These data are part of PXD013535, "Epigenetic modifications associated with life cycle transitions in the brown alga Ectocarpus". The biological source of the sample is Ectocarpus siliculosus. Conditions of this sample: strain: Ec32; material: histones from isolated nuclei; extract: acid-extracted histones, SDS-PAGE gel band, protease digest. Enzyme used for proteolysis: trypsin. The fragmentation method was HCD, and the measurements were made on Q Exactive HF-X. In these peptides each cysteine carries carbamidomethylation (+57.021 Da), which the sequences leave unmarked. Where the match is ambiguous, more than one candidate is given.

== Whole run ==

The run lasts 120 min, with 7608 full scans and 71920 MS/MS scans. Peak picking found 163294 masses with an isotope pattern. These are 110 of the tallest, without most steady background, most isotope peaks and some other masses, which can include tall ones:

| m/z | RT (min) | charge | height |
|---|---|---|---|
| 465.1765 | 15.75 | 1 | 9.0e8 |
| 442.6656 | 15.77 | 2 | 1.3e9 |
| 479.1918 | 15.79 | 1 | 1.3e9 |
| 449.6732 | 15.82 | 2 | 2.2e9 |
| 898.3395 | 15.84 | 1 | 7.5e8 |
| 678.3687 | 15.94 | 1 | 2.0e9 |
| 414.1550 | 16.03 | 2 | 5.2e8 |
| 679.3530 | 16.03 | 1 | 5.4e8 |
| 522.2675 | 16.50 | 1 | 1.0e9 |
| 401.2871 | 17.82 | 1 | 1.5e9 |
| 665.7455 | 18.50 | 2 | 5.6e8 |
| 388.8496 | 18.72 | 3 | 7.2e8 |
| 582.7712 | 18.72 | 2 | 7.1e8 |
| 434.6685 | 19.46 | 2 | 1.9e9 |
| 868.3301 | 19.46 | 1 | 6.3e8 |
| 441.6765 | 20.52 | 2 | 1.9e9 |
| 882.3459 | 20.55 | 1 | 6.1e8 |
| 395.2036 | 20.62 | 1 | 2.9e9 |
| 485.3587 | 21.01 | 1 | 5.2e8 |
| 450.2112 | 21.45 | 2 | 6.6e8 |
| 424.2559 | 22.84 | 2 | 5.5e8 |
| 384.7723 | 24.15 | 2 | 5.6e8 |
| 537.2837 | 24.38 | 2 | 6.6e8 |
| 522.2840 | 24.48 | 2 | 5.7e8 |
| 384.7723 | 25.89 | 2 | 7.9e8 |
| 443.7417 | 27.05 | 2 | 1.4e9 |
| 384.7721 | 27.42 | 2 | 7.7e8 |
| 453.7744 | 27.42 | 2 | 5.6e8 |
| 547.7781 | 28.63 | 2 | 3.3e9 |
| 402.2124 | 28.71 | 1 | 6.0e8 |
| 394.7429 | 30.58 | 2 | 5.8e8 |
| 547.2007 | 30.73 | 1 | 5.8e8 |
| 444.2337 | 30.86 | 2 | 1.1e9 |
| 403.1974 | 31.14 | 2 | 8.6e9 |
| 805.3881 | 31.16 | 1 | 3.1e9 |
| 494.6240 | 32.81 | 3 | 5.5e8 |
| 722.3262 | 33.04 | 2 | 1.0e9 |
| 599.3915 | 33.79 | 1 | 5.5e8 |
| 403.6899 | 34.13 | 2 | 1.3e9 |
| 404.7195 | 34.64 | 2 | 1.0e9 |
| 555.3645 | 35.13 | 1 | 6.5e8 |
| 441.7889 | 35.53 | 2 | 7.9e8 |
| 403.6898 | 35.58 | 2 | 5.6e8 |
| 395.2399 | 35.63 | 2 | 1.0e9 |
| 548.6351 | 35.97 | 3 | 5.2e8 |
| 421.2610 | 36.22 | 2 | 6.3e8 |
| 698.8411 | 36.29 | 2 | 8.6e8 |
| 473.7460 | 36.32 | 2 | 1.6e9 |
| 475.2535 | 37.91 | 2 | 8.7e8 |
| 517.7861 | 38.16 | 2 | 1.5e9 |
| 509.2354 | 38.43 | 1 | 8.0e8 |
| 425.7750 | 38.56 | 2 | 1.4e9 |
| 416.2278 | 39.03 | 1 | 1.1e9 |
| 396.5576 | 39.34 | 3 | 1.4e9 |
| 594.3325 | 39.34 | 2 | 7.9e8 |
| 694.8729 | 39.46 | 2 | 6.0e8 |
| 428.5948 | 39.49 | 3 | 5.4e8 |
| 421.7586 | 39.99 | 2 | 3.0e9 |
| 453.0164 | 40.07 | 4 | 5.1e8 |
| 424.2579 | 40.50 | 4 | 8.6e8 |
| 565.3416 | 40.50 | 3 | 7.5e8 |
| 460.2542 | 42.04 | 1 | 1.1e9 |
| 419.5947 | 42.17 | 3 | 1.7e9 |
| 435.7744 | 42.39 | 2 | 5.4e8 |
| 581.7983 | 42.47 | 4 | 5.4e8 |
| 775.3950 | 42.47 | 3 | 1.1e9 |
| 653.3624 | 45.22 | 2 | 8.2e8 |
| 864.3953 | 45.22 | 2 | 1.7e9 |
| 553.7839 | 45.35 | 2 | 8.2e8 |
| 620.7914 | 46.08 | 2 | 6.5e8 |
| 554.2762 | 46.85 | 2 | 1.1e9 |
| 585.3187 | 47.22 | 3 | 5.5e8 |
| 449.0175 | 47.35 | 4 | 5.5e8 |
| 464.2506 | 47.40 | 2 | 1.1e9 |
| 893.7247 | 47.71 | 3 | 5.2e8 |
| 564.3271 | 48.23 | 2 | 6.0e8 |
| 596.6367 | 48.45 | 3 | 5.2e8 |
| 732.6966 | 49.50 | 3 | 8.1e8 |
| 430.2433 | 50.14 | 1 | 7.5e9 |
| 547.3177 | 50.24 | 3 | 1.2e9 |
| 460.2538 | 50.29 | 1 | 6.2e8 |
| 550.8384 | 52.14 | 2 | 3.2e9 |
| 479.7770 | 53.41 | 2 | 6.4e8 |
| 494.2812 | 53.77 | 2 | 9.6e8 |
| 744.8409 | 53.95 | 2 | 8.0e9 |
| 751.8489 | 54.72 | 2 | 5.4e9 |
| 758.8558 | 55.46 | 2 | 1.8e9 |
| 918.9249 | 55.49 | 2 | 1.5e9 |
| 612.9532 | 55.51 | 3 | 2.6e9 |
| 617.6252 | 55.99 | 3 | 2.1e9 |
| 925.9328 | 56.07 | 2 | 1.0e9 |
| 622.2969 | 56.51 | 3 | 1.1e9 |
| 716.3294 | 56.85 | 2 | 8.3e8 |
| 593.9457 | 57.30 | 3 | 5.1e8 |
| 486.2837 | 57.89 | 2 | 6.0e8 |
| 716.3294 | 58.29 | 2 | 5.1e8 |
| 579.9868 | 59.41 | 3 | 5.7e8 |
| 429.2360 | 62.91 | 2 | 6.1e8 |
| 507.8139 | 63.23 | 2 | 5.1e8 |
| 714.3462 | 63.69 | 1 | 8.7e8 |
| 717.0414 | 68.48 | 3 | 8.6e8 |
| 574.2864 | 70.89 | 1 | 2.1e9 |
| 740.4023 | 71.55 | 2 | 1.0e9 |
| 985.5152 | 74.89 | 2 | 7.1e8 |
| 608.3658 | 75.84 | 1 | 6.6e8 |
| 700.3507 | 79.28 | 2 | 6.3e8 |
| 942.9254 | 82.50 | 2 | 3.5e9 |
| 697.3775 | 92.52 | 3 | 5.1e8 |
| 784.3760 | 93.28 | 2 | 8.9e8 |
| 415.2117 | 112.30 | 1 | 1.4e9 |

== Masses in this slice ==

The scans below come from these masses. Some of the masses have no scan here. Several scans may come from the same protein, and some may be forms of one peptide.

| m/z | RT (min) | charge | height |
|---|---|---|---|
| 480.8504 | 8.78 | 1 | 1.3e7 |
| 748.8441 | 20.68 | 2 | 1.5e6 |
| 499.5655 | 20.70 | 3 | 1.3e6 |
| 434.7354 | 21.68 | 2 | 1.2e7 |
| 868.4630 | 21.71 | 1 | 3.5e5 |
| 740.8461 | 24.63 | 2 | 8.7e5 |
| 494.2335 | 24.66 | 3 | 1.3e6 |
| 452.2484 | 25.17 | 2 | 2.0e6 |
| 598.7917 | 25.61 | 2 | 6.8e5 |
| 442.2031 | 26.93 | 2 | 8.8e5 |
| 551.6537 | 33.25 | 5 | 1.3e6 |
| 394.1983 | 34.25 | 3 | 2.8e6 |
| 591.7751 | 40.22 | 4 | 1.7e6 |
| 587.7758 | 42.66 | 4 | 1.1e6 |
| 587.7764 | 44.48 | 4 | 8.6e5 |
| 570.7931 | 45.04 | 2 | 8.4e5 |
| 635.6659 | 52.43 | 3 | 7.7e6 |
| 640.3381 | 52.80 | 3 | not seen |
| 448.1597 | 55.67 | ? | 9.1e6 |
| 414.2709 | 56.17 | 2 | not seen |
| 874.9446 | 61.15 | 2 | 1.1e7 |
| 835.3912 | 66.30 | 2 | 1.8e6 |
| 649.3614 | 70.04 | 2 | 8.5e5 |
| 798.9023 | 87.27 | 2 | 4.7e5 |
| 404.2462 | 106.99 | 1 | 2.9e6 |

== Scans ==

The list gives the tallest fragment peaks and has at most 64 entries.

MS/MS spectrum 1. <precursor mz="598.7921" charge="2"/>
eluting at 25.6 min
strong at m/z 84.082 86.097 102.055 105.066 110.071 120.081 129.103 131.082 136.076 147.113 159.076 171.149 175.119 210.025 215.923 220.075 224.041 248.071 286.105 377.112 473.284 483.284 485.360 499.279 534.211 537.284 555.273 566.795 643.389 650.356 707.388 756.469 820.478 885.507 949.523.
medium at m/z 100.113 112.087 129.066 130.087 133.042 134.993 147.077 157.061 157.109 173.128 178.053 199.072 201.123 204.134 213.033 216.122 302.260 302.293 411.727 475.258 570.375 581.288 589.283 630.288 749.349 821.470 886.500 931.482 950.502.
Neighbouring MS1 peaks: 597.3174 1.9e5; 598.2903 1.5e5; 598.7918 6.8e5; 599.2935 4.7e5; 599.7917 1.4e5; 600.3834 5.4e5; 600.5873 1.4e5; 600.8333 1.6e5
Possible sequences:
* SCELGISM(ox)KR 99%
Fragment matches: 84.082 -> immonium K-NH3; 86.097 -> immonium L/I; 102.055 -> immonium E; 112.087 -> immonium R-NH3; 133.042 -> immonium C(cam); 157.109 -> y1-H2O; 175.119 -> y1; 220.075 -> a2; 248.071 -> b2; 377.112 -> b3; 473.284 -> y4-CH4SO; 475.258 -> y8++; 537.284 -> y4; 555.273 -> y9++; 566.795 -> precursor-CH4SO++; 643.389 -> y6-CH4SO; 650.356 -> y5; 707.388 -> y6; 756.469 -> y7-CH4SO; 820.478 -> y7; 949.523 -> y8

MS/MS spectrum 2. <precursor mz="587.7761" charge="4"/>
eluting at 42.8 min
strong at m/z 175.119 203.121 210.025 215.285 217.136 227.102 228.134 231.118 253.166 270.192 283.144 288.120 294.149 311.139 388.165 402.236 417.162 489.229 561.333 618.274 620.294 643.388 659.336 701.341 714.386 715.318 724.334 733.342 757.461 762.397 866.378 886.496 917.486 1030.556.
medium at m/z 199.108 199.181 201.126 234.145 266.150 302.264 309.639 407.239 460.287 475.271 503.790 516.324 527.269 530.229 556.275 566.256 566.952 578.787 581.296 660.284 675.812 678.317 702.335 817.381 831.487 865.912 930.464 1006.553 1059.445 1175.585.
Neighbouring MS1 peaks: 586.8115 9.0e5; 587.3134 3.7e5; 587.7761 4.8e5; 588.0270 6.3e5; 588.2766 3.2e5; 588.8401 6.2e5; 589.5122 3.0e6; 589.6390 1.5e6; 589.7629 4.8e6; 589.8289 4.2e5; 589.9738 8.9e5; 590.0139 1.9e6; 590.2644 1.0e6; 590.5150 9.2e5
Possible sequences:
* VMLNCPPAPEEGDSHGHILM(ox)K 90%
Fragment matches: 203.121 -> a2; 231.118 -> b2; 266.150 -> PPA internal; 294.149 -> y2; 388.165 -> LNC internal; 407.239 -> y3; 489.229 -> y13+++; 527.269 -> y9++; 618.274 -> b5; 620.294 -> y11++; 675.812 -> y12-H2O++; 701.341 -> y13-CH4SO++; 714.386 -> y6; 715.318 -> b6; 724.334 -> y13-H2O++; 733.342 -> y13++; 817.381 -> y15++; 865.912 -> y16++; 866.378 -> b8-NH3; 1175.585 -> y11-CH4SO

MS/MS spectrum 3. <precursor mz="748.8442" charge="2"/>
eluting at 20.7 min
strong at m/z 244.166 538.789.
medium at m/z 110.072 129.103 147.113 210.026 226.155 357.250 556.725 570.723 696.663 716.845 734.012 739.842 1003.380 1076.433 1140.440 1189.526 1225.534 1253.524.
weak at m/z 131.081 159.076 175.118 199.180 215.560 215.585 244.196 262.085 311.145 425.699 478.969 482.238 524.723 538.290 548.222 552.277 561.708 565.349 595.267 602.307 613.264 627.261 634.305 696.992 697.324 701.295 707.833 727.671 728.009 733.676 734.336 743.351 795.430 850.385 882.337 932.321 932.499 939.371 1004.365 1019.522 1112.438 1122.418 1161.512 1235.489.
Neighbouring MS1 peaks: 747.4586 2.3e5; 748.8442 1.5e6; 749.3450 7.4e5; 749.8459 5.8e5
Possible sequences:
* GGDTM(ox)SHTEAHIPK 99%
Fragment matches: 110.072 -> immonium H; 129.103 -> y1-H2O; 147.113 -> y1; 226.155 -> y2-H2O; 244.166 -> y2; 357.250 -> y3; 565.349 -> y5; 570.723 -> b11++; 602.307 -> y11-CH4SO++; 627.261 -> b12++; 634.305 -> y11++; 716.845 -> precursor-CH4SO++; 739.842 -> precursor-H2O++; 795.430 -> y7; 932.499 -> y8; 1003.380 -> b10; 1019.522 -> y9; 1112.438 -> a11; 1122.418 -> b11-H2O; 1140.440 -> b11; 1189.526 -> b12-CH4SO; 1225.534 -> a12; 1253.524 -> b12

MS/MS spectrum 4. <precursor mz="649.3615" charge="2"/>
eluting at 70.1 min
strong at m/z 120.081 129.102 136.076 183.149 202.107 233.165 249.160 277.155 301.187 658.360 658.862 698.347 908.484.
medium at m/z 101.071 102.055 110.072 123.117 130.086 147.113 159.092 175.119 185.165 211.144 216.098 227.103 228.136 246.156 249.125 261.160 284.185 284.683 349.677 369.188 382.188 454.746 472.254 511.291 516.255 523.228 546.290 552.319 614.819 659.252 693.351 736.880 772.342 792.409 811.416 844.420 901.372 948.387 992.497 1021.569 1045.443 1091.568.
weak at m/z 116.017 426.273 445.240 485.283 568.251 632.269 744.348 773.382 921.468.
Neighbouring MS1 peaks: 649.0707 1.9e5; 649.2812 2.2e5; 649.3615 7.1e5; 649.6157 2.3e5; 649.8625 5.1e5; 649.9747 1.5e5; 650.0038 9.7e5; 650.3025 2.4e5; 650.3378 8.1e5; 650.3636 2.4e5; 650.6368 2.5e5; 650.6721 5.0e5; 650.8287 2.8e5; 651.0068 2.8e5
Possible sequences:
* IYIPLPEPEAR 99%
Fragment matches: 102.055 -> immonium E; 136.076 -> immonium Y; 175.119 -> y1; 246.156 -> y2; 249.160 -> a2; 277.155 -> b2; 349.677 -> y6++; 454.746 -> y8++; 472.254 -> y4; 511.291 -> y9++; 698.347 -> y6; 908.484 -> y8; 1021.569 -> y9
Further peaks fit a co-eluting peptide: FLSQPFHVAEVFTGSPGK/3 at m/z 650.00, with 147.113 -> y1; 261.160 -> b2; 301.187 -> y3; 445.240 -> y5; 546.290 -> y6; 921.468 -> y9; 1091.568 -> y11

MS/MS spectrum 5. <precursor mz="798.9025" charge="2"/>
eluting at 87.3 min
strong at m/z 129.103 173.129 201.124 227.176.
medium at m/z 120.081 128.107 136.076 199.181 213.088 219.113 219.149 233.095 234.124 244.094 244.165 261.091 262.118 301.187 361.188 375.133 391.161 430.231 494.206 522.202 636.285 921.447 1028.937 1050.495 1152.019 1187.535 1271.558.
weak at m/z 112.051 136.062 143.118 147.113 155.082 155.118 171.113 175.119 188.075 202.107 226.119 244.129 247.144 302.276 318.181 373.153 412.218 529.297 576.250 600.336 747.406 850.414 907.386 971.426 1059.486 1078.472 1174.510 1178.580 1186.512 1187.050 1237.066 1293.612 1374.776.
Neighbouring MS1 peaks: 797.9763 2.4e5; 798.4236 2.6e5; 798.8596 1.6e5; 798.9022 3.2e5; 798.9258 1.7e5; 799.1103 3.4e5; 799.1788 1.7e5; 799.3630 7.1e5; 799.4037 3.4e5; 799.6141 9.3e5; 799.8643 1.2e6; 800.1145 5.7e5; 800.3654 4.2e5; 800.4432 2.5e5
Possible sequences:
* LLVPDVCYDDFLK 90%
Fragment matches: 120.081 -> immonium F; 129.103 -> y1-H2O; 136.076 -> immonium Y; 147.113 -> y1; 199.181 -> a2; 227.176 -> b2; 636.285 -> y10++; 1059.486 -> y8; 1174.510 -> y9; 1271.558 -> y10

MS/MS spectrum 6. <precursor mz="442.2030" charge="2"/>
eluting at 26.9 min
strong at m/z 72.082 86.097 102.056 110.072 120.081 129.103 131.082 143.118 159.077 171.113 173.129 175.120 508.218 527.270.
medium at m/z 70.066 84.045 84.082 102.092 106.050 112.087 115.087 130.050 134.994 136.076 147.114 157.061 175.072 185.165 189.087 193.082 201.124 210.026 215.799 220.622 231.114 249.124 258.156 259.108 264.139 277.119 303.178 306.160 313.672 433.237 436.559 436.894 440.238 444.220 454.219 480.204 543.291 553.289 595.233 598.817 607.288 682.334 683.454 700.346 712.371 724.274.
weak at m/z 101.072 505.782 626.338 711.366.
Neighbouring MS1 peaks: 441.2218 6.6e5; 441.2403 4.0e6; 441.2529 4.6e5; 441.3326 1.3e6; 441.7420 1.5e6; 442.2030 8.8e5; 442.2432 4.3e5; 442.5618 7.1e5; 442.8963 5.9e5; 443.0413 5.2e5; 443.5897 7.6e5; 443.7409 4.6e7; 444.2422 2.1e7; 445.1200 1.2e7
Possible sequences:
* EFVGEM(ox)R 85%
* EFTAEMR 5%
The fragments do not clearly separate these candidates.
Fragment matches for the leading candidate: 72.082 -> immonium V; 84.045 -> immonium E-H2O; 102.056 -> a1; 112.087 -> immonium R-NH3; 120.081 -> immonium F; 175.120 -> y1; 249.124 -> a2; 258.156 -> y2-CH4SO; 259.108 -> b2-H2O; 277.119 -> b2; 444.220 -> y4-CH4SO; 508.218 -> y4; 543.291 -> y5-CH4SO; 607.288 -> y5
Further peaks fit a co-eluting peptide: EWRVEVSHQR/3 at m/z 442.56, with 303.178 -> y2; 440.238 -> y3; 527.270 -> y4; 626.338 -> y5; 700.346 -> b5

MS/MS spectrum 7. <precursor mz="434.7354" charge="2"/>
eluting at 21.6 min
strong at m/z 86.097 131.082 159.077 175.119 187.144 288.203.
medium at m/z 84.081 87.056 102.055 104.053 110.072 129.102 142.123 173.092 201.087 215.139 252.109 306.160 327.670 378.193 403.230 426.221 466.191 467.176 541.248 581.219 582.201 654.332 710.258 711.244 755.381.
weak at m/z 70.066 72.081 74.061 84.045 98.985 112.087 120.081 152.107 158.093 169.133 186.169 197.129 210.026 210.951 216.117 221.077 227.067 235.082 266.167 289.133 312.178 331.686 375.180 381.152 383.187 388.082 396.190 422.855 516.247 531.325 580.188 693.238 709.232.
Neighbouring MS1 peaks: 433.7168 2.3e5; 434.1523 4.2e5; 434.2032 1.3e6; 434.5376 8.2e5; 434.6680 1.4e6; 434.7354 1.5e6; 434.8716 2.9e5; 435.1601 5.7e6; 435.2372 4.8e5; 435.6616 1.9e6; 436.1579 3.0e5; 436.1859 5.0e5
Possible sequences:
* LTIDNHR 99%
Fragment matches: 74.061 -> immonium T; 86.097 -> immonium L/I; 87.056 -> immonium N; 110.072 -> immonium H; 112.087 -> immonium R-NH3; 158.093 -> y1-NH3; 175.119 -> y1; 187.144 -> a2; 197.129 -> b2-H2O; 215.139 -> b2; 312.178 -> y2; 327.670 -> y5++; 378.193 -> y6++; 426.221 -> y3; 541.248 -> y4; 654.332 -> y5; 755.381 -> y6

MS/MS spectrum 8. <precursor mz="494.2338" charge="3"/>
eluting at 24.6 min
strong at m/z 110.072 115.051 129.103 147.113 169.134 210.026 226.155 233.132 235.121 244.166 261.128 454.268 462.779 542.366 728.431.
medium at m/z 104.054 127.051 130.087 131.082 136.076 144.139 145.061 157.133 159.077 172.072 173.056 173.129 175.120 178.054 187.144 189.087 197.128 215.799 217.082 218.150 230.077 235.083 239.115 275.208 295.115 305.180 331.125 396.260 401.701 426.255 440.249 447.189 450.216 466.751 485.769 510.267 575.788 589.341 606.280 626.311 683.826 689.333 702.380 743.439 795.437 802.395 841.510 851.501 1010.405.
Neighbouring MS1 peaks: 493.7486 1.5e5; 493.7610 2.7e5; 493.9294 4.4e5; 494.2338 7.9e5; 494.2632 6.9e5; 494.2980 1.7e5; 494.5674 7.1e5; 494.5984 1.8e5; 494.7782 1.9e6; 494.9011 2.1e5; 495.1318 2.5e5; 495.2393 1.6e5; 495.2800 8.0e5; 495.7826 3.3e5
Against scan 3, this peptide measures about 15.99 Da lighter. Recurring here: scan 3's y1, y2 and y7. Moved by the same mass, divided by the ion's charge: scan 3's y11++ to 626.311.
Possible sequences:
* GGDTMSHTEAHIPK 99%
Fragment matches: 104.054 -> immonium M; 110.072 -> immonium H; 115.051 -> b2; 129.103 -> y1-H2O; 130.087 -> y1-NH3; 147.113 -> y1; 226.155 -> y2-H2O; 230.077 -> b3; 244.166 -> y2; 331.125 -> b4; 466.751 -> y8++; 510.267 -> y9++; 575.788 -> y10++; 626.311 -> y11++; 683.826 -> y12++; 795.437 -> y7

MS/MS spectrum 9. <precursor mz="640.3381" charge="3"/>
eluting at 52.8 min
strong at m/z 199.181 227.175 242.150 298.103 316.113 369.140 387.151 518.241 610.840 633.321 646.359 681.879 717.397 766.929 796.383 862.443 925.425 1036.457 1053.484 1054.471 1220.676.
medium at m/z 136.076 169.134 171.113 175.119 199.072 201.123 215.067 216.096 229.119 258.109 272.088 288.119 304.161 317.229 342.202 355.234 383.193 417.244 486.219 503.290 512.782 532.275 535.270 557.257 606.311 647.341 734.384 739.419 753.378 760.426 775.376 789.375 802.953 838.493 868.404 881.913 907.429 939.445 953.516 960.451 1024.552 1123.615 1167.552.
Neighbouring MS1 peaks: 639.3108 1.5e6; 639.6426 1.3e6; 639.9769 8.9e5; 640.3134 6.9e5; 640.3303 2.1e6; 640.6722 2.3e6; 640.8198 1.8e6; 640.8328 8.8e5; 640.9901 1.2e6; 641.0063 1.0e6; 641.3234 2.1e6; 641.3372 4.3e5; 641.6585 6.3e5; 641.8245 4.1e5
Possible sequences:
* (ac)-GDTAVAAAPVADVVHGEK(me)R 99%
Fragment matches: 171.113 -> AV internal; 175.119 -> y1; 215.067 -> b2; 242.150 -> AVA internal; 288.119 -> a3; 298.103 -> b3-H2O; 316.113 -> b3; 317.229 -> y2; 369.140 -> b4-H2O; 383.193 -> PVAD internal; 387.151 -> b4; 486.219 -> b5; 503.290 -> y4; 512.782 -> y9++; 557.257 -> b6; 610.840 -> y11++; 646.359 -> y12++; 681.879 -> y13++; 717.397 -> y14++; 739.419 -> y6; 766.929 -> y15++; 796.383 -> b9; 838.493 -> y7; 953.516 -> y8; 1024.552 -> y9; 1123.615 -> y10; 1220.676 -> y11
Further peaks fit a co-eluting peptide: LLQEYTDIER/2 at m/z 640.33, with 227.175 -> b2; 304.161 -> y2; 355.234 -> b3; 417.244 -> y3; 532.275 -> y4; 633.321 -> y5; 647.341 -> b5; 925.425 -> y7; 1053.484 -> y8

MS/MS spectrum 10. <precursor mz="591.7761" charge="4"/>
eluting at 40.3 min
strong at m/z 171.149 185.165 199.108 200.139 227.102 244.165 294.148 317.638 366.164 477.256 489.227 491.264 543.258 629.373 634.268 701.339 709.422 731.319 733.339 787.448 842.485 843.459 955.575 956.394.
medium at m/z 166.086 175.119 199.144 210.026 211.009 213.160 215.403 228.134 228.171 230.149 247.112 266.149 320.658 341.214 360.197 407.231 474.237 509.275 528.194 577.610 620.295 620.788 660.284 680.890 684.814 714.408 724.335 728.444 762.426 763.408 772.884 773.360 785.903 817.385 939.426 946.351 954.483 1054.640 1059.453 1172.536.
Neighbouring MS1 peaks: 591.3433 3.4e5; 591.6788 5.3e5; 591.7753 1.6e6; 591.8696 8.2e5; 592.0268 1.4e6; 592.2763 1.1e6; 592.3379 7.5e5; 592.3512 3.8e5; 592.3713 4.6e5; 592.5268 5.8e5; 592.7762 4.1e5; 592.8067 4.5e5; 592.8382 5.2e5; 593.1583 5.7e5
Against scan 2, the neutral mass is about 16.00 Da heavier. Shared peaks include that scan's y2, y3, y11++, y13++, y13+++ and y15++. Shifted by that mass: scan 2's b2 to 247.112, b5 to 634.268, b6 to 731.319.
Possible sequences:
* VM(ox)LNCPPAPEEGDSHGHILM(ox)K 99%
Fragment matches: 230.149 -> y2-CH4SO; 247.112 -> b2; 266.149 -> PPA internal; 294.148 -> y2; 360.197 -> b3; 407.231 -> y3; 474.237 -> b4; 489.227 -> y13+++; 528.194 -> PEEGD internal; 577.610 -> y16+++; 620.295 -> y11++; 634.268 -> b5; 684.814 -> y12++; 701.339 -> y13-CH4SO++; 724.335 -> y13-H2O++; 731.319 -> b6; 733.339 -> y13++; 817.385 -> y15++

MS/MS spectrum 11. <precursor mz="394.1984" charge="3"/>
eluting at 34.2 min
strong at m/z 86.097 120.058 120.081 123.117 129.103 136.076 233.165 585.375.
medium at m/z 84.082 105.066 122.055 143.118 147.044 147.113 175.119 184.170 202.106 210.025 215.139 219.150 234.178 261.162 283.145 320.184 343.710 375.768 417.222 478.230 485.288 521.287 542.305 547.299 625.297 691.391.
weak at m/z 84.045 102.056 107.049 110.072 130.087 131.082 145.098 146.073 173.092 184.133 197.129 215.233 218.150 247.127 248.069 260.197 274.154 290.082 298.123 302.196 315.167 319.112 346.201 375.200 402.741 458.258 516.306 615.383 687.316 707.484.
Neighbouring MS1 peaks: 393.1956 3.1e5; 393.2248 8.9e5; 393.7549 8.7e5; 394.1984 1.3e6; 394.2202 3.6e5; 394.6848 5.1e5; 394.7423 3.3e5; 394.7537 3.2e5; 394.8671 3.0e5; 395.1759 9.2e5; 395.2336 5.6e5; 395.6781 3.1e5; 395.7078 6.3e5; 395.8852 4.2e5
Compared with scan 1, the neutral mass is about 16.00 Da lighter. Recurring here: scan 1's b2 and y1. Moved by the same mass: that scan's y4 to 521.287, y6 to 691.391.
Possible sequences:
* SCELGISMKR 90%
Fragment matches: 84.045 -> immonium E-H2O; 84.082 -> immonium K-NH3; 86.097 -> immonium L/I; 102.056 -> immonium E; 175.119 -> y1; 248.069 -> b2; 346.201 -> y6++; 402.741 -> y7++; 458.258 -> y8-H2O++; 521.287 -> y4; 691.391 -> y6

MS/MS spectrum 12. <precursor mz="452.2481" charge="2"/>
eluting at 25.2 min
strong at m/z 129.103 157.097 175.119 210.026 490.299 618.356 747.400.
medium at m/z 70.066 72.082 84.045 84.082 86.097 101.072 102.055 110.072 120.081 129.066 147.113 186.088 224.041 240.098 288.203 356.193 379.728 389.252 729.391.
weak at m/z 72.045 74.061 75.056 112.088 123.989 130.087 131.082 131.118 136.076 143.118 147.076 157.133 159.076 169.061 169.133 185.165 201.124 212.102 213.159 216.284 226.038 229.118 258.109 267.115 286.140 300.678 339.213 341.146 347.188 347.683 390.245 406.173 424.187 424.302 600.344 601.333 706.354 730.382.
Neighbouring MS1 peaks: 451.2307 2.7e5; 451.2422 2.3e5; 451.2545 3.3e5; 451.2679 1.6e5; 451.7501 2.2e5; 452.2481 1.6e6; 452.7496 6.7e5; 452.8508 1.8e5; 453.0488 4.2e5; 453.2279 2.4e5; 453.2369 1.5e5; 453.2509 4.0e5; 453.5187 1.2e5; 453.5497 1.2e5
Possible sequences:
* GVEQTTIR 99%
Fragment matches: 72.082 -> immonium V; 74.061 -> immonium T; 84.045 -> immonium E-H2O; 86.097 -> immonium L/I; 101.072 -> immonium Q; 102.055 -> immonium E; 112.088 -> immonium R-NH3; 129.103 -> a2; 157.097 -> b2; 175.119 -> y1; 201.124 -> VE-CO internal; 229.118 -> VE internal; 240.098 -> EQ-H2O internal; 258.109 -> EQ internal; 286.140 -> b3; 288.203 -> y2; 300.678 -> y5-H2O++; 389.252 -> y3; 490.299 -> y4; 600.344 -> y5-H2O; 601.333 -> y5-NH3; 618.356 -> y5; 747.400 -> y6

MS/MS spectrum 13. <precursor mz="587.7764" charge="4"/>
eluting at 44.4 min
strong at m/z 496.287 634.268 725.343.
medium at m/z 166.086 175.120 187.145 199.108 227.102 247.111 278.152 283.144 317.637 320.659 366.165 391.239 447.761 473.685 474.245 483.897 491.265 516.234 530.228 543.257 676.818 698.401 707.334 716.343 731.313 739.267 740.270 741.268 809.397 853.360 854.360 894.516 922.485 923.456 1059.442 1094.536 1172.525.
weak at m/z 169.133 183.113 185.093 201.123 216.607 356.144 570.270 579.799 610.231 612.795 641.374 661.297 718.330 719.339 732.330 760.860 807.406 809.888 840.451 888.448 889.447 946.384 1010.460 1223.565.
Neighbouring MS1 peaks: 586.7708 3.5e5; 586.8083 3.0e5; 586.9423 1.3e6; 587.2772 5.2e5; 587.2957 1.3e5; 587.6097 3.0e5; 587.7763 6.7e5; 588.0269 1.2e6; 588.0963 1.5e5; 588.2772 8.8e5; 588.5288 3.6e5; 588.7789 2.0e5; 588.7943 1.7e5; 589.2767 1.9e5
Against scan 10, the neutral mass is about 16.00 Da lighter. Shared peaks include that scan's b2, b4, b5 and b6. Shifted by that mass, divided by the ion's charge: scan 10's y2 to 278.152, y3 to 391.239, y12++ to 676.818, y13++ to 725.343, y13+++ to 483.897.
Possible sequences:
* VM(ox)LNCPPAPEEGDSHGHILMK 99%
Fragment matches: 183.113 -> b2-CH4SO; 247.111 -> b2; 278.152 -> y2; 356.144 -> PEE internal; 391.239 -> y3; 474.245 -> b4; 483.897 -> y13+++; 570.270 -> b5-CH4SO; 634.268 -> b5; 641.374 -> y5; 676.818 -> y12++; 698.401 -> y6; 716.343 -> y13-H2O++; 725.343 -> y13++; 731.313 -> b6; 760.860 -> y14++; 809.397 -> y15++; 854.360 -> b16++; 922.485 -> y8; 1094.536 -> y10; 1223.565 -> y11

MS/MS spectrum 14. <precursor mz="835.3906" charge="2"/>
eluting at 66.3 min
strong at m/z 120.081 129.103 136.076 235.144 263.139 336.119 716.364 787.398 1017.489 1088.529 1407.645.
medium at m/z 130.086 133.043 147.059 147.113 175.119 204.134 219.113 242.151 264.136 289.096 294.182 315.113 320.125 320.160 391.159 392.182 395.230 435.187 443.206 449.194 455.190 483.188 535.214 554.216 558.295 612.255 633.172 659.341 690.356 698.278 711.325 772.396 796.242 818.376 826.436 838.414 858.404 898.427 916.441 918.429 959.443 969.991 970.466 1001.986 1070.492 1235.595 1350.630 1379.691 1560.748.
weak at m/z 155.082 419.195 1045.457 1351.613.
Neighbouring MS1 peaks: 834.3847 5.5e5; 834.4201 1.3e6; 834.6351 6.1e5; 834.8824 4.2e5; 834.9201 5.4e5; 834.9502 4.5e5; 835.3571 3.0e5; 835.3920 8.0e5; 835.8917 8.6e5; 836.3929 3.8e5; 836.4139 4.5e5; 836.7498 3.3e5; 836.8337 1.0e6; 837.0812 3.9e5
Possible sequences:
* VYGDFATEAGTYTFK 99%
Fragment matches: 120.081 -> immonium F; 129.103 -> y1-H2O; 130.086 -> y1-NH3; 136.076 -> immonium Y; 147.113 -> y1; 219.113 -> FA internal; 235.144 -> a2; 263.139 -> b2; 294.182 -> y2; 320.125 -> GDF internal; 320.160 -> b3; 336.119 -> YGD internal; 391.159 -> GDFA internal; 395.230 -> y3; 435.187 -> b4; 483.188 -> YGDF internal; 558.295 -> y4; 659.341 -> y5; 716.364 -> y6; 787.398 -> y7; 898.427 -> y8-H2O; 916.441 -> y8; 1017.489 -> y9; 1088.529 -> y10; 1235.595 -> y11; 1350.630 -> y12; 1407.645 -> y13

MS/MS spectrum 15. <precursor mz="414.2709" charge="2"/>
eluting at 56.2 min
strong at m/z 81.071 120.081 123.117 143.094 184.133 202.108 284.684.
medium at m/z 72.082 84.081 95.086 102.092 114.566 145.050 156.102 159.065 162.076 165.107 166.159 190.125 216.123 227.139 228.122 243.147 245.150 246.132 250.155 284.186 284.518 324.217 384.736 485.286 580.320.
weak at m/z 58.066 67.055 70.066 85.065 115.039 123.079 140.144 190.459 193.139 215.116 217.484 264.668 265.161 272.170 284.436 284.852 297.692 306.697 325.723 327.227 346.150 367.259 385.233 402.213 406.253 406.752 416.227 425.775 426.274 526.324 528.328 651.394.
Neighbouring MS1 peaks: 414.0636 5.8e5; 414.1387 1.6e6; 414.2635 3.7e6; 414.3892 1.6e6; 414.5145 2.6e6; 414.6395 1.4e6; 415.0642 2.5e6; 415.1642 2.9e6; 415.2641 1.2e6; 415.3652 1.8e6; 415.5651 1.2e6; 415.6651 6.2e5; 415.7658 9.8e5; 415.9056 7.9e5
Possible sequences: not identified

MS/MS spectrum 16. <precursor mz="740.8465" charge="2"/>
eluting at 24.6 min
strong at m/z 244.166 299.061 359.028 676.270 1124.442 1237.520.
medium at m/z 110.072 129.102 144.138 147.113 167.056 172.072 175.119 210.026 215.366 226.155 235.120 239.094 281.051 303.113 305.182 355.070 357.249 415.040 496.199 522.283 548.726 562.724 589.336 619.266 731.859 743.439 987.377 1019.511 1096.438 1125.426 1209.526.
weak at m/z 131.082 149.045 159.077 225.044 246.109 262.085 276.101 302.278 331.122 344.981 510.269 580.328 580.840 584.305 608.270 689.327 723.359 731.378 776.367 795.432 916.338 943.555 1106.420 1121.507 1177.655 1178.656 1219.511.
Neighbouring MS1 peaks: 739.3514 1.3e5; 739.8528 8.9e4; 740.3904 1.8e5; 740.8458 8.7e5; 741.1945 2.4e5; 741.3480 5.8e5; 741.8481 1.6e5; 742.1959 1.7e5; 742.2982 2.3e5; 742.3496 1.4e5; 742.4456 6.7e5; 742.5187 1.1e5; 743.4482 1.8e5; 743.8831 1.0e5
Same neutral mass as scan 8, in a different charge state and at about the same time. Recurring here: that scan's b4, y1, y2, y7 and y9++.
Possible sequences:
* GGDTMSHTEAHIPK 99%
Fragment matches: 110.072 -> immonium H; 129.102 -> y1-H2O; 147.113 -> y1; 226.155 -> y2-H2O; 244.166 -> y2; 331.122 -> b4; 357.249 -> y3; 510.269 -> y9++; 562.724 -> b11++; 619.266 -> b12++; 795.432 -> y7; 916.338 -> b9; 987.377 -> b10; 1019.511 -> y9; 1096.438 -> a11; 1106.420 -> b11-H2O; 1124.442 -> b11; 1209.526 -> a12; 1219.511 -> b12-H2O; 1237.520 -> b12

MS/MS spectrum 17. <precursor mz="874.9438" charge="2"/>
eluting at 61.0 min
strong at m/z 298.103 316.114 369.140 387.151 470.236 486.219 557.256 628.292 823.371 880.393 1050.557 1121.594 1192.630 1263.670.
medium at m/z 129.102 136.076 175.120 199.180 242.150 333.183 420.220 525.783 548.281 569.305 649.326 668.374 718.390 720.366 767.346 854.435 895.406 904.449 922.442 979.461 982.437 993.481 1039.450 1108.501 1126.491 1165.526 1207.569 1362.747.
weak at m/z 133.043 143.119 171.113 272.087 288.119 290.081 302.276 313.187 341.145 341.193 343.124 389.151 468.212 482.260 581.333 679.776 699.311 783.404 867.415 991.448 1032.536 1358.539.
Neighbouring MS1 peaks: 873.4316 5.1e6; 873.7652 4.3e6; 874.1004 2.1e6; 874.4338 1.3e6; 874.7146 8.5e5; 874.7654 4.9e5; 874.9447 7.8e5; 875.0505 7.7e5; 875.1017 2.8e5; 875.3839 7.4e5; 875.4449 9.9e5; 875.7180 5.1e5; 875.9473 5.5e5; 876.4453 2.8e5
Compared with scan 9, the neutral mass is about 170.12 Da lighter. Shared peaks include that scan's b3, b4, b5 and b6. Shifted by that mass: scan 9's y6 to 569.305 (y5 here), y7 to 668.374 (y6 here), y8 to 783.404 (y7 here), y9 to 854.435 (y8 here), y11 to 1050.557 (y10 here).
Possible sequences:
* (ac)-GDTAVAAAPVADVVHGEK 99%
Fragment matches: 129.102 -> y1-H2O; 143.119 -> AV-CO internal; 171.113 -> AV internal; 242.150 -> AVA internal; 288.119 -> a3; 298.103 -> b3-H2O; 313.187 -> AVAA internal; 316.114 -> b3; 369.140 -> b4-H2O; 387.151 -> b4; 468.212 -> b5-H2O; 470.236 -> y4; 482.260 -> PVADV internal; 486.219 -> b5; 525.783 -> y10++; 557.256 -> b6; 569.305 -> y5; 581.333 -> PVADVV internal; 628.292 -> b7; 668.374 -> y6; 783.404 -> y7; 854.435 -> y8; 1050.557 -> y10; 1121.594 -> y11; 1192.630 -> y12; 1263.670 -> y13; 1362.747 -> y14

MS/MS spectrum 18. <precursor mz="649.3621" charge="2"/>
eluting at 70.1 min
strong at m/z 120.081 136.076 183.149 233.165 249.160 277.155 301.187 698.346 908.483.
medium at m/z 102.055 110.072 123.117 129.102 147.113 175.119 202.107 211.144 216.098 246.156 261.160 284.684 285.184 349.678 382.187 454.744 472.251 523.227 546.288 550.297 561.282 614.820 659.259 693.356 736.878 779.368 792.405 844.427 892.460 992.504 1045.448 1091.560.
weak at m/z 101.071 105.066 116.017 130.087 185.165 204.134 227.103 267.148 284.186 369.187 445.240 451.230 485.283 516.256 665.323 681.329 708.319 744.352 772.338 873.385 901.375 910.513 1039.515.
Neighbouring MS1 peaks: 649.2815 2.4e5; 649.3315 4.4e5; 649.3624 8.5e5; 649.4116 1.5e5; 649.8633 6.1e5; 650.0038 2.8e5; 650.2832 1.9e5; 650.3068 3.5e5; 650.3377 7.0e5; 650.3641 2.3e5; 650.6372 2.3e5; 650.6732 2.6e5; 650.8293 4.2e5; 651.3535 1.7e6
The same precursor as scan 4 and at about the same time. Shared peaks include scan 4's b2, y1, y2, y4, y6, y6++, y8 and y8++.
Possible sequences:
* IYIPLPEPEAR 99%
Fragment matches: 102.055 -> immonium E; 136.076 -> immonium Y; 175.119 -> y1; 246.156 -> y2; 249.160 -> a2; 277.155 -> b2; 349.678 -> y6++; 454.744 -> y8++; 472.251 -> y4; 698.346 -> y6; 908.483 -> y8
Further peaks fit a co-eluting peptide: FLSQPFHVAEVFTGSPGK/3 at m/z 650.00, with 147.113 -> y1; 204.134 -> y2; 261.160 -> b2; 301.187 -> y3; 445.240 -> y5; 546.288 -> y6; 693.356 -> y7; 992.504 -> y10

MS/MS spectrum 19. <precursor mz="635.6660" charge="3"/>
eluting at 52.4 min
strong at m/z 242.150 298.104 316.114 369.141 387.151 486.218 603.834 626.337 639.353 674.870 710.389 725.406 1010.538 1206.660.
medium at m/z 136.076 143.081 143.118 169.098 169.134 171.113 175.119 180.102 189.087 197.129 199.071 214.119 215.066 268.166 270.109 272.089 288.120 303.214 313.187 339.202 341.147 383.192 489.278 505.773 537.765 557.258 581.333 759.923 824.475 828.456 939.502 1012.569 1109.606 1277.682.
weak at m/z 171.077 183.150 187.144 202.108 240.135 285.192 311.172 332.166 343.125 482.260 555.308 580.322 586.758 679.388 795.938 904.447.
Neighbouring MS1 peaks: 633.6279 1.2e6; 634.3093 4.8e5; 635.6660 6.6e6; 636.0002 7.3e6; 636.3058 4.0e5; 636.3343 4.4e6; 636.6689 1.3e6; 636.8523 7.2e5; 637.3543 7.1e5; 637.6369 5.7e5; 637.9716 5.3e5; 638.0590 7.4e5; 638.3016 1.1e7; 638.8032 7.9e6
Relative to scan 9, this peptide measures about 14.02 Da lighter. Recurring here: that scan's b2, b3, b4, b5, b6 and y1. Shifted by that mass: that scan's y2 to 303.214, y4 to 489.278, y6 to 725.406, y7 to 824.475, y8 to 939.502.
Possible sequences:
* (ac)-GDTAVAAAPVADVVHGEKR 99%
Fragment matches: 143.081 -> AA internal; 143.118 -> AV-CO internal; 169.098 -> AP internal; 169.134 -> PV-CO internal; 171.113 -> AV internal; 175.119 -> y1; 197.129 -> PV internal; 214.119 -> AAA internal; 215.066 -> b2; 240.135 -> AAP internal; 242.150 -> AVA internal; 268.166 -> APV internal; 288.120 -> a3; 298.104 -> b3-H2O; 303.214 -> y2; 311.172 -> AAAP internal; 313.187 -> AVAA internal; 316.114 -> b3; 339.202 -> AAPV internal; 369.141 -> b4-H2O; 383.192 -> PVAD internal; 387.151 -> b4; 482.260 -> PVADV internal; 486.218 -> b5; 489.278 -> y4; 505.773 -> y9++; 555.308 -> y10++; 557.258 -> b6; 581.333 -> PVADVV internal; 603.834 -> y11++; 626.337 -> y5; 639.353 -> y12++; 674.870 -> y13++; 710.389 -> y14++; 725.406 -> y6; 759.923 -> y15++; 824.475 -> y7; 939.502 -> y8; 1010.538 -> y9; 1109.606 -> y10; 1206.660 -> y11

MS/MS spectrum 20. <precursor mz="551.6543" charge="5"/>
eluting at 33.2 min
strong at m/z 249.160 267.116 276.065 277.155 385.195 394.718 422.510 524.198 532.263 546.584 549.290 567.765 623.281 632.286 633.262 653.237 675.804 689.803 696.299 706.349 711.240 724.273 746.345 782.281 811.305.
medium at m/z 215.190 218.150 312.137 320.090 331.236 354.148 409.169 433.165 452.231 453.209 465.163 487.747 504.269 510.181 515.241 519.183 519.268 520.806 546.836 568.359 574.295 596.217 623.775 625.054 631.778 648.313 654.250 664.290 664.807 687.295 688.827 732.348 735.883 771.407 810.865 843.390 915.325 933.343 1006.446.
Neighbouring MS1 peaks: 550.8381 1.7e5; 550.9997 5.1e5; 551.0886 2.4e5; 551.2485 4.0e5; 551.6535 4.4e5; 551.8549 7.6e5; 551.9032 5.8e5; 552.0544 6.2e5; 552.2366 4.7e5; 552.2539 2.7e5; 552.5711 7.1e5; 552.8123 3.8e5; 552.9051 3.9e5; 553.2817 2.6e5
Possible sequences: no reliable match

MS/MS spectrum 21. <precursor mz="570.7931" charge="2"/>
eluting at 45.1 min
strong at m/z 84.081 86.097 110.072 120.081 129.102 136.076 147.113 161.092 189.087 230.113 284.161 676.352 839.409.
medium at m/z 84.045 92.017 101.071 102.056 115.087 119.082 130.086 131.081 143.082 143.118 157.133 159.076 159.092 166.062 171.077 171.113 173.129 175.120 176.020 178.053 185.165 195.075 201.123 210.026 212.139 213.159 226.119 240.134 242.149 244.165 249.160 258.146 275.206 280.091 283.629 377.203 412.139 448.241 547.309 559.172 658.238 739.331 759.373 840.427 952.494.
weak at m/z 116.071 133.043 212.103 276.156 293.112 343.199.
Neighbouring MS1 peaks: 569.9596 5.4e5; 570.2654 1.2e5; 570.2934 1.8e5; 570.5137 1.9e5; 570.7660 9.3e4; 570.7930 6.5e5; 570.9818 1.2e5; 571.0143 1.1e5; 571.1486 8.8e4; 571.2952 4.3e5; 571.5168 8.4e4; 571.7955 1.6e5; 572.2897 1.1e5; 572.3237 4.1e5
Possible sequences:
* TSLYEVATEK 99%
Fragment matches: 84.045 -> immonium E-H2O; 84.081 -> immonium K-NH3; 86.097 -> immonium L/I; 102.056 -> immonium E; 129.102 -> y1-H2O; 130.086 -> y1-NH3; 136.076 -> immonium Y; 143.118 -> VA-CO internal; 147.113 -> y1; 161.092 -> a2; 171.077 -> b2-H2O; 171.113 -> VA internal; 173.129 -> SL-CO internal; 189.087 -> b2; 201.123 -> SL internal; 258.146 -> y2-H2O; 276.156 -> y2; 284.161 -> b3-H2O; 293.112 -> YE internal; 377.203 -> y3; 448.241 -> y4; 547.309 -> y5; 676.352 -> y6; 839.409 -> y7; 952.494 -> y8

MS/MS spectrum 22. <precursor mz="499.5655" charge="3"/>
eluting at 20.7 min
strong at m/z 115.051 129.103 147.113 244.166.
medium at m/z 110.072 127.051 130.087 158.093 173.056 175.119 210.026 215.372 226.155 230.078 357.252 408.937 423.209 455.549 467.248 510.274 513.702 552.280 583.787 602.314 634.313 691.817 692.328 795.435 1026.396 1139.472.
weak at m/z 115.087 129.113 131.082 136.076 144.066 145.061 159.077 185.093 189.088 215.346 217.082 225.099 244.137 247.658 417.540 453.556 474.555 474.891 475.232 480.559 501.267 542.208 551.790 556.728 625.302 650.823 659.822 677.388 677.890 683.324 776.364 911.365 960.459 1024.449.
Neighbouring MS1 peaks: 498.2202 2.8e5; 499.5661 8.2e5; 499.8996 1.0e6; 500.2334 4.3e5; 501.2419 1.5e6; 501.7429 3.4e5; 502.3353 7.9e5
Same neutral mass as scan 3, at another charge and at about the same time. Shared peaks include scan 3's y1, y2, y3, y7 and y11++.
Possible sequences:
* GGDTM(ox)SHTEAHIPK 99%
Fragment matches: 110.072 -> immonium H; 115.051 -> b2; 129.103 -> y1-H2O; 130.087 -> y1-NH3; 145.061 -> GD-CO internal; 147.113 -> y1; 173.056 -> GD internal; 189.088 -> DT-CO internal; 217.082 -> DT internal; 225.099 -> SH internal; 226.155 -> y2-H2O; 230.078 -> b3; 244.166 -> y2; 247.658 -> y4++; 357.252 -> y3; 423.209 -> y11+++; 480.559 -> y13+++; 501.267 -> y9-H2O++; 510.274 -> y9++; 551.790 -> y10-CH4SO++; 583.787 -> y10++; 602.314 -> y11-CH4SO++; 625.302 -> y11-H2O++; 634.313 -> y11++; 659.822 -> y12-CH4SO++; 691.817 -> y12++; 795.435 -> y7

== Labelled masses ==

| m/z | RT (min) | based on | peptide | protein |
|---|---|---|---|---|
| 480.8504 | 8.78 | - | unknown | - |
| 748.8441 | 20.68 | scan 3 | GGDTM(ox)SHTEAHIPK | Uncharacterized protein (D7G5T2) |
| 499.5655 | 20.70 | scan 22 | GGDTM(ox)SHTEAHIPK | Uncharacterized protein (D7G5T2) |
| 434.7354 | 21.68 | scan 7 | LTIDNHR | Uncharacterized protein (D7G5T2) |
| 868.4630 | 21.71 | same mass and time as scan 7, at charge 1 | LTIDNHR | Uncharacterized protein (D7G5T2) |
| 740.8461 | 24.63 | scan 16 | GGDTMSHTEAHIPK | Uncharacterized protein (D7G5T2) |
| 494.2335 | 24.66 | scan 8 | GGDTMSHTEAHIPK | Uncharacterized protein (D7G5T2) |
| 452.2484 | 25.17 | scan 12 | GVEQTTIR | Similar to Uncharacterized protein conserved in bacteria with a cystatin-like fold (D8LKJ7) |
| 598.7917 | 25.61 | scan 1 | SCELGISM(ox)KR | Uncharacterized protein (D7G5T2) |
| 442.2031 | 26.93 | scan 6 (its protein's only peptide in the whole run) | EFVGEM(ox)R | Similar to ubiquitin specific protease 34 (D7FK74) (rests on one peptide) |
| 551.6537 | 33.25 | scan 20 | unknown | - |
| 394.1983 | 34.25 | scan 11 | SCELGISMKR | Uncharacterized protein (D7G5T2) |
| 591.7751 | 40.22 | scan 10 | VM(ox)LNCPPAPEEGDSHGHILM(ox)K | Uncharacterized protein (D7G5T2) |
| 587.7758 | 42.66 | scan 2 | VMLNCPPAPEEGDSHGHILM(ox)K | Uncharacterized protein (D7G5T2) |
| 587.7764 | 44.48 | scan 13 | VM(ox)LNCPPAPEEGDSHGHILMK | Uncharacterized protein (D7G5T2) |
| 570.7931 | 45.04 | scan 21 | TSLYEVATEK | vesicle-fusing ATPase (D7FR02) |
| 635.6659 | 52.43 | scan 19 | (ac)-GDTAVAAAPVADVVHGEKR | Uncharacterized protein (D7G5T2) |
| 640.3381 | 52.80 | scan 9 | (ac)-GDTAVAAAPVADVVHGEK(me)R | Uncharacterized protein (D7G5T2) |
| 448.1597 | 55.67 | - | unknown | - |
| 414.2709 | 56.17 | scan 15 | unknown | - |
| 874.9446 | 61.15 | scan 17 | (ac)-GDTAVAAAPVADVVHGEK | Uncharacterized protein (D7G5T2) |
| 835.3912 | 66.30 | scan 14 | VYGDFATEAGTYTFK | Similar to Uncharacterized protein conserved in bacteria with a cystatin-like fold (D8LKJ7) |
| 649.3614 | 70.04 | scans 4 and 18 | IYIPLPEPEAR | vesicle-fusing ATPase (D7FR02) |
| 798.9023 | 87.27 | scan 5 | LLVPDVCYDDFLK | vesicle-fusing ATPase (D7FR02) |
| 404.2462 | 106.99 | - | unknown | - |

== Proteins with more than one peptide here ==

- Scans 1, 2, 3, 7, 8, 9, 10, 11, 13, 16, 17, 19 and 22: 6 peptides of Uncharacterized protein (Esi_0067_0079, D7G5T2). These scans cover residues 2-20, 80-107, 113-122 and 142-155 of its 162 residues.
- Scans 4, 5, 18 and 21: 3 peptides of vesicle-fusing ATPase (Esi_0021_0146, D7FR02). These scans cover residues 293-303 and 402-424 of its 452 residues.
- Scans 12 and 14: 2 peptides of Similar to Uncharacterized protein conserved in bacteria with a cystatin-like fold (Esi_0030_0111, D8LKJ7). These scans cover residues 90-97 and 163-177 of its 227 residues.